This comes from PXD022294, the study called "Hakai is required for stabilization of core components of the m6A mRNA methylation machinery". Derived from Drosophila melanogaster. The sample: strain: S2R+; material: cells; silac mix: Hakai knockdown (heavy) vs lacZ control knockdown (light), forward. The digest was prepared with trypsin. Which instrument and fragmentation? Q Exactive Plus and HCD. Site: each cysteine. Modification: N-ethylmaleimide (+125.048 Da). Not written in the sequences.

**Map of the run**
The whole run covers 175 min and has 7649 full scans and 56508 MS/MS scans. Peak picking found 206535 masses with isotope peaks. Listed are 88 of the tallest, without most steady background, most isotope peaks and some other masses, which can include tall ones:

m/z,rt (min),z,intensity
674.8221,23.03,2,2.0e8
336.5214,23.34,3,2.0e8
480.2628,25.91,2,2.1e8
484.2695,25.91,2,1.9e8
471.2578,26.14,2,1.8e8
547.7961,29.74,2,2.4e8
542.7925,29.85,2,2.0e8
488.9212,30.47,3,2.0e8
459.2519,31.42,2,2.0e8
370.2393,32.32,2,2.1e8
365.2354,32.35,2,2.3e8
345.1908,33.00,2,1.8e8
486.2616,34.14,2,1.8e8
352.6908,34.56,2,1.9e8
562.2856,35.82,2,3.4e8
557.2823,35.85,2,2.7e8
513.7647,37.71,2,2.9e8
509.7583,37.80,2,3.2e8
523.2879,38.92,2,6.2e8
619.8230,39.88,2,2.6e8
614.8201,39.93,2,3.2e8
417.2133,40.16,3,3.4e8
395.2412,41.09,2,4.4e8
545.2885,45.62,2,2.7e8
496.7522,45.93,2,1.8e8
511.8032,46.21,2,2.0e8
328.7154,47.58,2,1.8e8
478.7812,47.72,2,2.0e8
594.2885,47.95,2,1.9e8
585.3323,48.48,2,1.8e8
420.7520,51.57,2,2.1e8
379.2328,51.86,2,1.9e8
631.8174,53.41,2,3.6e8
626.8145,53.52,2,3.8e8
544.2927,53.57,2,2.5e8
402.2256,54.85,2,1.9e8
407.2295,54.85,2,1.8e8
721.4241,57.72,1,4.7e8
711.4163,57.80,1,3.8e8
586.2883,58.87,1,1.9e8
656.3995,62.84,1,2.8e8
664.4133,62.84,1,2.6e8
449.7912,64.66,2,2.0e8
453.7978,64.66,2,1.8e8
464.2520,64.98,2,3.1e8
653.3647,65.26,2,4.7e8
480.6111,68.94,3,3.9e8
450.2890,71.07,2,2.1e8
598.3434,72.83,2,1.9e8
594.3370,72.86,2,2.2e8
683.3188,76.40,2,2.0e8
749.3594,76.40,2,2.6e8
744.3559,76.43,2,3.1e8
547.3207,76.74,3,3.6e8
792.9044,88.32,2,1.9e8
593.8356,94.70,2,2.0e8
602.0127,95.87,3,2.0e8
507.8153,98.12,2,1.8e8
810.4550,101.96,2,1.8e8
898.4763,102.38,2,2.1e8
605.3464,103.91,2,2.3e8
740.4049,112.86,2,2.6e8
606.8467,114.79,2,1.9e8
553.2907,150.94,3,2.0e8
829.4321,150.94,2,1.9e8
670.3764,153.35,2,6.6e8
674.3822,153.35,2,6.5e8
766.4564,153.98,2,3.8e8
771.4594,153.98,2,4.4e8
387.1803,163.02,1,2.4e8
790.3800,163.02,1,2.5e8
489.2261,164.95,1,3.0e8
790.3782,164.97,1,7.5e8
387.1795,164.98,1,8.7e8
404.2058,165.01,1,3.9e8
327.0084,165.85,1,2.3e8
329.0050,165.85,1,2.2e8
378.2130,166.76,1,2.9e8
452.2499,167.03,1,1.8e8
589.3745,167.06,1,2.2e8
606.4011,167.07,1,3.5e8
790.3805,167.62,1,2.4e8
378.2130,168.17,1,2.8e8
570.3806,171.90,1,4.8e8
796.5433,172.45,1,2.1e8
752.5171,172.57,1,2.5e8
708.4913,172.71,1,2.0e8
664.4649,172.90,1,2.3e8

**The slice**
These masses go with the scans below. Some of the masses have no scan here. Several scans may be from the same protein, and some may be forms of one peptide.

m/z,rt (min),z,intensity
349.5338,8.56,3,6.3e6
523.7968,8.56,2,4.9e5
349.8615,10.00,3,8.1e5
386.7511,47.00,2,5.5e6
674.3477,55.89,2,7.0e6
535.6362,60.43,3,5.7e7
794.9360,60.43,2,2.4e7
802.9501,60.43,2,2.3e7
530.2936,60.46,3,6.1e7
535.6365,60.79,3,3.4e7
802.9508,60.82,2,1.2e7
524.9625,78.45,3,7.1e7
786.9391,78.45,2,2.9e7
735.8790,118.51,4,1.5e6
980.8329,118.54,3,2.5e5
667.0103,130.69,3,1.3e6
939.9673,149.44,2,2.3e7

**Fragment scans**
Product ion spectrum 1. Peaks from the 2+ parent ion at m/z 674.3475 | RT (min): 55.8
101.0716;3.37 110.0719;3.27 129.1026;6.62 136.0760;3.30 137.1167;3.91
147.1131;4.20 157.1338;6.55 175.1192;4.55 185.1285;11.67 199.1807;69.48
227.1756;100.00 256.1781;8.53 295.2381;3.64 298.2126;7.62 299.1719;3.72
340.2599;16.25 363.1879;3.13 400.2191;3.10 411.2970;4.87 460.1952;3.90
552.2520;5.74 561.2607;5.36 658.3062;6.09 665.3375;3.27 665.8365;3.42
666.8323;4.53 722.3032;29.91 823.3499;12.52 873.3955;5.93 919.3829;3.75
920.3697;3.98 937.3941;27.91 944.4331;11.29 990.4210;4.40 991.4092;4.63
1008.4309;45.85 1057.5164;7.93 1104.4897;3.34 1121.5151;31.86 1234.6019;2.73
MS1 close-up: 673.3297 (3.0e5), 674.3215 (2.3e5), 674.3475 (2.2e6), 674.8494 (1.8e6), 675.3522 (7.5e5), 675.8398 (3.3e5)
Top candidate: ILIANTPM(ox)DTDK
Confidence in the match: firm
Protein: T-complex protein 1 subunit beta (CCT2, Q9W392)
Fragment ions:
- y1, 147.1131
- y3, 363.1879
- y6, 722.3032
- y7, 823.3499
- y8, 937.3941
- y9, 1008.4309
- y10, 1121.5151
- y10++, 561.2607
- y11, 1234.6019
- b2, 227.1756
- b3, 340.2599
- b4, 411.2970
- y1-H2O, 129.1026
- y6-CH4SO, 658.3062
- y8-CH4SO, 873.3955
- y8-H2O, 919.3829
- y8-NH3, 920.3697
- y9-CH4SO, 944.4331
- y9-H2O, 990.4210
- y9-NH3, 991.4092
- y10-CH4SO, 1057.5164
- y10-NH3, 1104.4897
- y10-H2O++, 552.2520
- a2, 199.1807
- precursor-H2O++, 665.3375
- precursor-NH3++, 665.8365
- internal IA-CO, 157.1338
- internal IA, 185.1285
- internal LIA, 298.2126
- internal IAN, 299.1719
- internal IANT, 400.2191

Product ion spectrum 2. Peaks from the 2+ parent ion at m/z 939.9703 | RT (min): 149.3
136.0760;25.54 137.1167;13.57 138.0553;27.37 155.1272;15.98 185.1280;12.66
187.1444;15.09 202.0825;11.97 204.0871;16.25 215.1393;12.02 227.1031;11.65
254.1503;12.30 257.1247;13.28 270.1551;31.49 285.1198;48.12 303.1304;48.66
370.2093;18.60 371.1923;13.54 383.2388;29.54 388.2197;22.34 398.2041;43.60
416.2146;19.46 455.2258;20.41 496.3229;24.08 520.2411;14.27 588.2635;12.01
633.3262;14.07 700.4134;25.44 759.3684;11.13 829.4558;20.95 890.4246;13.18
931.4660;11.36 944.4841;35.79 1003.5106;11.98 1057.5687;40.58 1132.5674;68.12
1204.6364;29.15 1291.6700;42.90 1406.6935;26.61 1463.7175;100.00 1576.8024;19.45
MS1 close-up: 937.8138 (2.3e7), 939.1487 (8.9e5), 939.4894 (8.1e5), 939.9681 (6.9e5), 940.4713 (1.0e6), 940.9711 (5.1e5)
Top candidate: SGGTLGDSFLDEGFLLDK(+8)
Confidence in the match: firm
Protein: T-complex protein 1 subunit beta (CCT2, Q9W392)
Fragment ions:
- y1, 155.1272
- y2, 270.1551
- y3, 383.2388
- y4, 496.3229
- y6, 700.4134
- y7, 829.4558
- y8, 944.4841
- y9, 1057.5687
- y10, 1204.6364
- y11, 1291.6700
- y12, 1406.6935
- y13, 1463.7175
- y14, 1576.8024
- b3, 202.0825
- b4, 303.1304
- b5, 416.2146
- b7, 588.2635
- y1-H2O, 137.1167
- b4-H2O, 285.1198
- b5-H2O, 398.2041
- b6-H2O, 455.2258
- a5, 388.2197
- internal TL-CO, 187.1444
- internal TL, 215.1393

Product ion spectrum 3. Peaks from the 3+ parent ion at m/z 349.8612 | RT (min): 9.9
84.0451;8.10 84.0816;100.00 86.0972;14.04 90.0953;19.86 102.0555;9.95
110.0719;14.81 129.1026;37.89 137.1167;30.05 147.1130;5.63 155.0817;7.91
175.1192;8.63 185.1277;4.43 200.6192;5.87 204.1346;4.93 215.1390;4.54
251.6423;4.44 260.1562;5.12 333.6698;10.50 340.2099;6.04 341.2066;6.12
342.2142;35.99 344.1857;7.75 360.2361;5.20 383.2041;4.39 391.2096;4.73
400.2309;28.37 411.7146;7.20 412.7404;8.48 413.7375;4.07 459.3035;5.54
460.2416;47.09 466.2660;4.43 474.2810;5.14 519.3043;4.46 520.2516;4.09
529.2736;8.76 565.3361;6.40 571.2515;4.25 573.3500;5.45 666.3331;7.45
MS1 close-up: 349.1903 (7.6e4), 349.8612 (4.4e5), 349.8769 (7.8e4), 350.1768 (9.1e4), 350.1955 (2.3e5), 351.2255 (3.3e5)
Top candidate: KPGVHQ(deam)PQR
Confidence in the match: firm
Protein: T-complex protein 1 subunit beta (CCT2, Q9W392)
Fragment ions:
- y1, 175.1192
- y3, 400.2309
- y3++, 200.6192
- y4, 529.2736
- y5, 666.3331
- y5++, 333.6698
- y6++, 383.2041
- y7++, 411.7146
- y8++, 460.2416
- b5, 519.3043
- b5++, 260.1562
- b5-NH3++, 251.6423
- precursor-NH3+++, 344.1857
- internal PGVH, 391.2096
- internal PGVHQ(deam), 520.2516
- immonium Q-NH3, 84.0451
- immonium K-NH3, 84.0816
- immonium H, 110.0719

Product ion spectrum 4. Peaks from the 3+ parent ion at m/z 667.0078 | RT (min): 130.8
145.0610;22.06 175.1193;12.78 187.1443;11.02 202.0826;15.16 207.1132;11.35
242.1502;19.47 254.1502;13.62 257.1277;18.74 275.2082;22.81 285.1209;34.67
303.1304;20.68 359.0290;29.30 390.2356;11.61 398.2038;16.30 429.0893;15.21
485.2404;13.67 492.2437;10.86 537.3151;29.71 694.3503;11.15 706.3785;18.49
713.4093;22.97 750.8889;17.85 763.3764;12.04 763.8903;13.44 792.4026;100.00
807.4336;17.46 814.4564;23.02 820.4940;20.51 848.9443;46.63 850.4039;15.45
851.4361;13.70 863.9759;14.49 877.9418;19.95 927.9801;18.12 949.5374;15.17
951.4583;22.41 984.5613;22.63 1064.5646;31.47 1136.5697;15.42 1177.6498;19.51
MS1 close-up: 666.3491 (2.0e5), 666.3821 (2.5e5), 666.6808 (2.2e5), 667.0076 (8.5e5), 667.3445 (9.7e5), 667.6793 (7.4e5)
Compared with scan 2, this peptide measures about 120.08 Da heavier. Recurring here: that scan's b3 and b4. Shifted by that mass: scan 2's y1 to 275.2082 (y2 here), y2 to 390.2356 (y3 here), y6 to 820.4940 (y7 here), y7 to 949.5374 (y8 here), y8 to 1064.5646 (y9 here).
Top candidate: SGGTLGDSFLDEGFLLDKK
Confidence in the match: firm
Protein: T-complex protein 1 subunit beta (CCT2, Q9W392)
Fragment ions:
- y2, 275.2082
- y3, 390.2356
- y7, 820.4940
- y8, 949.5374
- y9, 1064.5646
- y10, 1177.6498
- y12++, 706.3785
- y13++, 763.8903
- y14++, 792.4026
- y15++, 848.9443
- y17++, 927.9801
- b2, 145.0610
- b3, 202.0826
- b4, 303.1304
- b4-H2O, 285.1209
- b5-H2O, 398.2038

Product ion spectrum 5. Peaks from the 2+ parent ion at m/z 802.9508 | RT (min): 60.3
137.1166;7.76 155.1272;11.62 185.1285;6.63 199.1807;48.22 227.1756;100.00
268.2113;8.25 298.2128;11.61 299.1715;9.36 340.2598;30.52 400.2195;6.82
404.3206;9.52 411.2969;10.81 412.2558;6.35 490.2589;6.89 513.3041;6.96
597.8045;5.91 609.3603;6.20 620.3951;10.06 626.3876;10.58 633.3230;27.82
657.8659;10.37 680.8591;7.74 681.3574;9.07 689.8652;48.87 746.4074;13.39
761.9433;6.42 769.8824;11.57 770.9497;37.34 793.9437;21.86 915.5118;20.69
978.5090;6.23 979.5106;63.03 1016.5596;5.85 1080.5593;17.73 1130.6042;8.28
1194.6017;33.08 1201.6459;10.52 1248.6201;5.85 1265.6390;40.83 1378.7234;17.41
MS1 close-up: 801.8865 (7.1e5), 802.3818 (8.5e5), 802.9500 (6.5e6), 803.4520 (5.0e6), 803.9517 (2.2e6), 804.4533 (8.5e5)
Compared with scan 1, this peptide measures about 257.21 Da heavier. The peaks in common include that scan's b2, b3 and b4. Shifted by that mass: that scan's y1 to 404.3206 (y3 here), y3 to 620.3951 (y5 here), y6 to 979.5106 (y8 here), y7 to 1080.5593 (y9 here), y8 to 1194.6017 (y10 here).
Top candidate: ILIANTPM(ox)DTDK(+8)IK(+8)
Confidence in the match: firm
Protein: T-complex protein 1 subunit beta (CCT2, Q9W392)
Fragment ions:
- y1, 155.1272
- y2, 268.2113
- y3, 404.3206
- y5, 620.3951
- y8, 979.5106
- y8++, 490.2589
- y9, 1080.5593
- y10, 1194.6017
- y10++, 597.8045
- y11, 1265.6390
- y11++, 633.3230
- y12, 1378.7234
- y12++, 689.8652
- y13++, 746.4074
- b2, 227.1756
- b3, 340.2598
- b4, 411.2969
- b6, 626.3876
- y1-H2O, 137.1166
- y8-CH4SO, 915.5118
- y9-CH4SO, 1016.5596
- y10-CH4SO, 1130.6042
- y11-CH4SO, 1201.6459
- y11-NH3, 1248.6201
- y12-CH4SO++, 657.8659
- y12-H2O++, 680.8591
- y12-NH3++, 681.3574
- b6-NH3, 609.3603
- a2, 199.1807
- precursor-CH4SO++, 770.9497
- precursor-H2O++, 793.9437
- internal IA, 185.1285
- internal LIA, 298.2128
- internal IAN, 299.1715
- internal IANT, 400.2195
- internal LIAN, 412.2558

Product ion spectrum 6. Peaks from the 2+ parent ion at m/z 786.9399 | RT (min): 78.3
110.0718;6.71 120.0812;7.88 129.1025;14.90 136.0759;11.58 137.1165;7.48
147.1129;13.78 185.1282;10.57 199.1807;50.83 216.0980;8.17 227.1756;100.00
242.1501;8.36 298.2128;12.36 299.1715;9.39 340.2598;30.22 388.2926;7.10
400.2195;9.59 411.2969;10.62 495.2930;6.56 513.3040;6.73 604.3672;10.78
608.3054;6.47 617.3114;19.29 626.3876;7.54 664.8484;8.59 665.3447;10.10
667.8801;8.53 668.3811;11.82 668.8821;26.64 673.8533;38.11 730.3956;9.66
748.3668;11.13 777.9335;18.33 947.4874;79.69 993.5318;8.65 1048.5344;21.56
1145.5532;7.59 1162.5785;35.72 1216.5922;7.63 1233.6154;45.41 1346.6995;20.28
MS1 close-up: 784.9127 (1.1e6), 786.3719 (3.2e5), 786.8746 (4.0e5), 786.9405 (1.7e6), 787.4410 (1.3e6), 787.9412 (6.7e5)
Relative to scan 5, the neutral mass is about 32.02 Da lighter. Shared peaks include that scan's b2, b3, b4 and b6. Moved by the same mass, divided by the ion's charge: that scan's y8 to 947.4874, y9 to 1048.5344, y10 to 1162.5785, y11 to 1233.6154, y11++ to 617.3114.
Top candidate: ILIANTPMDTDKIK
Confidence in the match: firm
Protein: T-complex protein 1 subunit beta (CCT2, Q9W392)
Fragment ions:
- y1, 147.1129
- y3, 388.2926
- y5, 604.3672
- y8, 947.4874
- y9, 1048.5344
- y10, 1162.5785
- y11, 1233.6154
- y11++, 617.3114
- y12, 1346.6995
- y12++, 673.8533
- y13++, 730.3956
- b2, 227.1756
- b3, 340.2598
- b4, 411.2969
- b6, 626.3876
- y1-H2O, 129.1025
- y10-NH3, 1145.5532
- y11-NH3, 1216.5922
- y11-H2O++, 608.3054
- y12-H2O++, 664.8484
- y12-NH3++, 665.3447
- a2, 199.1807
- precursor-H2O++, 777.9335
- internal IA, 185.1282
- internal NT, 216.0980
- internal LIA, 298.2128
- internal IAN, 299.1715
- internal IANT, 400.2195

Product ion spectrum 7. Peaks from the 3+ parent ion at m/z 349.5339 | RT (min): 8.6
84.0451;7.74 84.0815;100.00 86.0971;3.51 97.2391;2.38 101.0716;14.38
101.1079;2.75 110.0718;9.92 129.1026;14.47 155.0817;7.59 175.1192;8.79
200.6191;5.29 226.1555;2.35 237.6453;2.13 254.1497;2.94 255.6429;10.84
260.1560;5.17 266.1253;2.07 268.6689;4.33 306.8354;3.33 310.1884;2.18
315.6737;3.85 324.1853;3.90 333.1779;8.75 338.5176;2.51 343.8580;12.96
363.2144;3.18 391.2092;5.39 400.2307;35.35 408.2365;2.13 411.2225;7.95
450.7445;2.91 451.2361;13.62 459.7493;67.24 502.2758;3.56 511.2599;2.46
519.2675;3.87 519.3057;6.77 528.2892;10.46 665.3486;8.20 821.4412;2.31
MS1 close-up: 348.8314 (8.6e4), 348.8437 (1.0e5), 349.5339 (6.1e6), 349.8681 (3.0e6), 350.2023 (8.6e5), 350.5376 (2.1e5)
Against scan 3, this peptide measures about 0.98 Da lighter. The peaks in common include scan 3's b5, b5++, y1, y3 and y3++. Moved by the same mass, divided by the ion's charge: that scan's y4 to 528.2892, y5 to 665.3486, y5++ to 333.1779, y7++ to 411.2225, y8++ to 459.7493.
Top candidate: KPGVHQPQR
Confidence in the match: firm
Protein: T-complex protein 1 subunit beta (CCT2, Q9W392)
Fragment ions:
- y1, 175.1192
- y3, 400.2307
- y3++, 200.6191
- y4, 528.2892
- y5, 665.3486
- y5++, 333.1779
- y7, 821.4412
- y7++, 411.2225
- y8++, 459.7493
- y8+++, 306.8354
- b2, 226.1555
- b5, 519.3057
- b5++, 260.1560
- b6++, 324.1853
- y4-NH3, 511.2599
- y8-NH3++, 451.2361
- b5-NH3, 502.2758
- b6-NH3++, 315.6737
- a1, 101.1079
- precursor-NH3+++, 343.8580
- internal PG, 155.0817
- internal PGV, 254.1497
- internal HQ, 266.1253
- internal PGVH, 391.2092
- internal PGVHQ, 519.2675
- immonium Q-NH3, 84.0451
- immonium K-NH3, 84.0815
- immonium Q, 101.0716
- immonium H, 110.0718

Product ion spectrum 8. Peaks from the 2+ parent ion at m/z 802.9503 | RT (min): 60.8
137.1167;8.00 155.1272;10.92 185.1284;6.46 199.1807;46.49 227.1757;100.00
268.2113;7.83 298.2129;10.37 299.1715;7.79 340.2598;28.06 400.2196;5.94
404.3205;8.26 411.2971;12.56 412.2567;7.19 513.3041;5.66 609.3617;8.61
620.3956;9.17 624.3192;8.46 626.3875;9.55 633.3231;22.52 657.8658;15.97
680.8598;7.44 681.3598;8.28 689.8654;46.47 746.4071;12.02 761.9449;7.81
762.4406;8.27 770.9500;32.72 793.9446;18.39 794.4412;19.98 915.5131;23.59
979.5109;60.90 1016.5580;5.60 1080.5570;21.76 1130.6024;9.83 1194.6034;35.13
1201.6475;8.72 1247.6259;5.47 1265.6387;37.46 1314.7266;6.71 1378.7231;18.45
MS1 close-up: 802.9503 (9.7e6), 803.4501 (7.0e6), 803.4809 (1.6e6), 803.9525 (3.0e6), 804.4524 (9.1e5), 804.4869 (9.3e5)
The same precursor as scan 5 and at about the same time. Shared peaks include scan 5's y8, y9, y10, y11, y11++, y12, y12++ and y13++.
Top candidate: ILIANTPM(ox)DTDK(+8)IK(+8)
Confidence in the match: firm
Protein: T-complex protein 1 subunit beta (CCT2, Q9W392)
Fragment ions:
- y1, 155.1272
- y2, 268.2113
- y3, 404.3205
- y5, 620.3956
- y8, 979.5109
- y9, 1080.5570
- y10, 1194.6034
- y11, 1265.6387
- y11++, 633.3231
- y12, 1378.7231
- y12++, 689.8654
- y13++, 746.4071
- b2, 227.1757
- b3, 340.2598
- b4, 411.2971
- b6, 626.3875
- y1-H2O, 137.1167
- y8-CH4SO, 915.5131
- y9-CH4SO, 1016.5580
- y10-CH4SO, 1130.6024
- y11-CH4SO, 1201.6475
- y11-H2O, 1247.6259
- y11-H2O++, 624.3192
- y12-CH4SO, 1314.7266
- y12-CH4SO++, 657.8658
- y12-H2O++, 680.8598
- b6-NH3, 609.3617
- a2, 199.1807
- precursor-CH4SO++, 770.9500
- precursor-H2O++, 793.9446
- precursor-NH3++, 794.4412
- internal IA, 185.1284
- internal LIA, 298.2129
- internal IAN, 299.1715
- internal IANT, 400.2196
- internal LIAN, 412.2567
- y12-H2O++ isotope, 681.3598

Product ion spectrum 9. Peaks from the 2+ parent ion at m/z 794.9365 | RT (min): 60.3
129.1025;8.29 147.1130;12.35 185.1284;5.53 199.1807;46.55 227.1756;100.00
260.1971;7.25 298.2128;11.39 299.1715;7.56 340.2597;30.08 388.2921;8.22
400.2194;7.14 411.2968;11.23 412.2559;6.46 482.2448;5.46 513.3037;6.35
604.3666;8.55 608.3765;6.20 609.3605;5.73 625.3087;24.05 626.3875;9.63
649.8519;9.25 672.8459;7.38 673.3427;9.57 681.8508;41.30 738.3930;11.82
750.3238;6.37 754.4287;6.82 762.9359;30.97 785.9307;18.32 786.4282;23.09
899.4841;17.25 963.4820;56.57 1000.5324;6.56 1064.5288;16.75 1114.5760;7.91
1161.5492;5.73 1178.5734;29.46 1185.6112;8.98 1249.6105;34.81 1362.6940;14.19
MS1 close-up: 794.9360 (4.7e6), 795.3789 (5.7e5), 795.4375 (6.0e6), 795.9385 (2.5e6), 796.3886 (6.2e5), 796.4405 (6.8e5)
Relative to scan 6, this peptide measures about 15.99 Da heavier. The peaks in common include that scan's b2, b3, b4, b6, y1, y3 and y5. Moved by the same mass, divided by the ion's charge: scan 6's y8 to 963.4820, y9 to 1064.5288, y10 to 1178.5734, y11 to 1249.6105, y11++ to 625.3087.
Top candidate: ILIANTPM(ox)DTDKIK
Confidence in the match: firm
Protein: T-complex protein 1 subunit beta (CCT2, Q9W392)
Fragment ions:
- y1, 147.1130
- y2, 260.1971
- y3, 388.2921
- y5, 604.3666
- y8, 963.4820
- y8++, 482.2448
- y9, 1064.5288
- y10, 1178.5734
- y11, 1249.6105
- y11++, 625.3087
- y12, 1362.6940
- y12++, 681.8508
- y13++, 738.3930
- b2, 227.1756
- b3, 340.2597
- b4, 411.2968
- b6, 626.3875
- y1-H2O, 129.1025
- y8-CH4SO, 899.4841
- y9-CH4SO, 1000.5324
- y10-CH4SO, 1114.5760
- y10-NH3, 1161.5492
- y11-CH4SO, 1185.6112
- y12-CH4SO++, 649.8519
- y12-H2O++, 672.8459
- y12-NH3++, 673.3427
- b6-H2O, 608.3765
- b6-NH3, 609.3605
- a2, 199.1807
- precursor-CH4SO++, 762.9359
- precursor-H2O++, 785.9307
- precursor-NH3++, 786.4282
- internal IA, 185.1284
- internal LIA, 298.2128
- internal IAN, 299.1715
- internal IANT, 400.2194
- internal LIAN, 412.2559

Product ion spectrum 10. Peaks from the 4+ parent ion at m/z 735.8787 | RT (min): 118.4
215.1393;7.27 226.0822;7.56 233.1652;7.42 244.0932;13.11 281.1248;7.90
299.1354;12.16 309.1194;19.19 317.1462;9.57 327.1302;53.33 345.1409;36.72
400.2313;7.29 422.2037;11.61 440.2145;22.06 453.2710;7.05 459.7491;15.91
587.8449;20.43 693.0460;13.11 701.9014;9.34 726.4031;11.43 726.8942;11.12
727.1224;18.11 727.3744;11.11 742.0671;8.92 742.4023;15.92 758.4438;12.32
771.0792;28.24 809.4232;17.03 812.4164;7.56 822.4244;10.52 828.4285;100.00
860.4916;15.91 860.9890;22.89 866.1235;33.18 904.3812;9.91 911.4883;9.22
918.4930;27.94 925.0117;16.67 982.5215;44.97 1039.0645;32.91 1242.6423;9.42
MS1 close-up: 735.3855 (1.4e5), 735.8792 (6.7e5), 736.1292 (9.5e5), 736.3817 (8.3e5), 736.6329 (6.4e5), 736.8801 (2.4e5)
Top candidate: (ac)-SGGTLGDSFLDEGFLLDKKPGVHQPQR
Confidence in the match: good
Protein: T-complex protein 1 subunit beta (CCT2, Q9W392)
Fragment ions:
- y3, 400.2313
- y8, 918.4930
- y8++, 459.7491
- y10++, 587.8449
- y12++, 701.9014
- y13++, 758.4438
- y15++, 860.4916
- y16++, 925.0117
- y17++, 982.5215
- y18++, 1039.0645
- y18+++, 693.0460
- y19+++, 742.0671
- y20+++, 771.0792
- y21+++, 809.4232
- y22+++, 828.4285
- y23+++, 866.1235
- b3, 244.0932
- b4, 345.1409
- b3-H2O, 226.0822
- b4-H2O, 327.1302
- b5-H2O, 440.2145
- a4, 317.1462
- internal TL, 215.1393
- y19+++ isotope, 742.4023
- y15++ isotope, 860.9890

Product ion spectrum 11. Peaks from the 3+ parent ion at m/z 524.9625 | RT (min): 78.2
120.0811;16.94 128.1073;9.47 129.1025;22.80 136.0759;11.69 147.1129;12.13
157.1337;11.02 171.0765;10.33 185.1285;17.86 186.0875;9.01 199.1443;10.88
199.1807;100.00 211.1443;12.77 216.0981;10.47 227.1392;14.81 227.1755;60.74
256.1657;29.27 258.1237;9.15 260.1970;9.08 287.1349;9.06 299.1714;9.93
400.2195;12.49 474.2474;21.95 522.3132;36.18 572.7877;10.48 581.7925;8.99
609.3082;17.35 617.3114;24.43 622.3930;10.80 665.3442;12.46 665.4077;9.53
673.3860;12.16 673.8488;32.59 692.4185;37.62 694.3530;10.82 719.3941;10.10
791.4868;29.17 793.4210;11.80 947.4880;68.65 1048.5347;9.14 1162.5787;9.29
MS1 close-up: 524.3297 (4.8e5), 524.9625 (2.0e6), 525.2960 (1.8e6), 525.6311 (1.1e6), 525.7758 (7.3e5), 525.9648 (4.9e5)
The same neutral mass as scan 6, in a different charge state and at about the same time. Shared peaks include scan 6's b2, y1, y8, y9, y10, y11++ and y12++.
Top candidate: ILIANTPMDTDKIK
Confidence in the match: firm
Protein: T-complex protein 1 subunit beta (CCT2, Q9W392)
Fragment ions:
- y1, 147.1129
- y2, 260.1970
- y6, 719.3941
- y8, 947.4880
- y8++, 474.2474
- y9, 1048.5347
- y10, 1162.5787
- y10++, 581.7925
- y11++, 617.3114
- y12++, 673.8488
- b2, 227.1755
- y1-H2O, 129.1025
- y10-H2O++, 572.7877
- y12-NH3++, 665.3442
- a2, 199.1807
- internal IA-CO, 157.1337
- internal IA, 185.1285
- internal AN, 186.0875
- internal NT, 216.0981
- internal ANT, 287.1349
- internal IAN, 299.1714
- internal IANT, 400.2195

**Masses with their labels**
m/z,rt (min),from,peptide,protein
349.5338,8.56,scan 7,KPGVHQPQR,CCT2
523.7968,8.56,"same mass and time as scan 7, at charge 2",KPGVHQPQR,CCT2
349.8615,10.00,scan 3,KPGVHQ(deam)PQR,CCT2
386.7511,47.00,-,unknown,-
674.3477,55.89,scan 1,ILIANTPM(ox)DTDK,CCT2
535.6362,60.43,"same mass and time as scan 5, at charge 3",ILIANTPM(ox)DTDK(+8)IK(+8),CCT2
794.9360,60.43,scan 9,ILIANTPM(ox)DTDKIK,CCT2
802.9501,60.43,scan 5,ILIANTPM(ox)DTDK(+8)IK(+8),CCT2
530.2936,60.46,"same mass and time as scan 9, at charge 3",ILIANTPM(ox)DTDKIK,CCT2
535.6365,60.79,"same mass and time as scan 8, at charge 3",ILIANTPM(ox)DTDK(+8)IK(+8),CCT2
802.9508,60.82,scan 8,ILIANTPM(ox)DTDK(+8)IK(+8),CCT2
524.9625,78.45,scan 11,ILIANTPMDTDKIK,CCT2
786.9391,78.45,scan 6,ILIANTPMDTDKIK,CCT2
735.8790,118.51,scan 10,(ac)-SGGTLGDSFLDEGFLLDKKPGVHQPQR,CCT2
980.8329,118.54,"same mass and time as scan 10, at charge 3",(ac)-SGGTLGDSFLDEGFLLDKKPGVHQPQR,CCT2
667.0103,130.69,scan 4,SGGTLGDSFLDEGFLLDKK,CCT2
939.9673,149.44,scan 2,SGGTLGDSFLDEGFLLDK(+8),CCT2

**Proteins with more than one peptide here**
- Scans 1, 2, 3, 4, 5, 6, 7, 8, 9, 10 and 11: 6 peptides of T-complex protein 1 subunit beta (CCT2, Q9W392). These scans cover residues 205-231 and 237-250 of its 535 residues.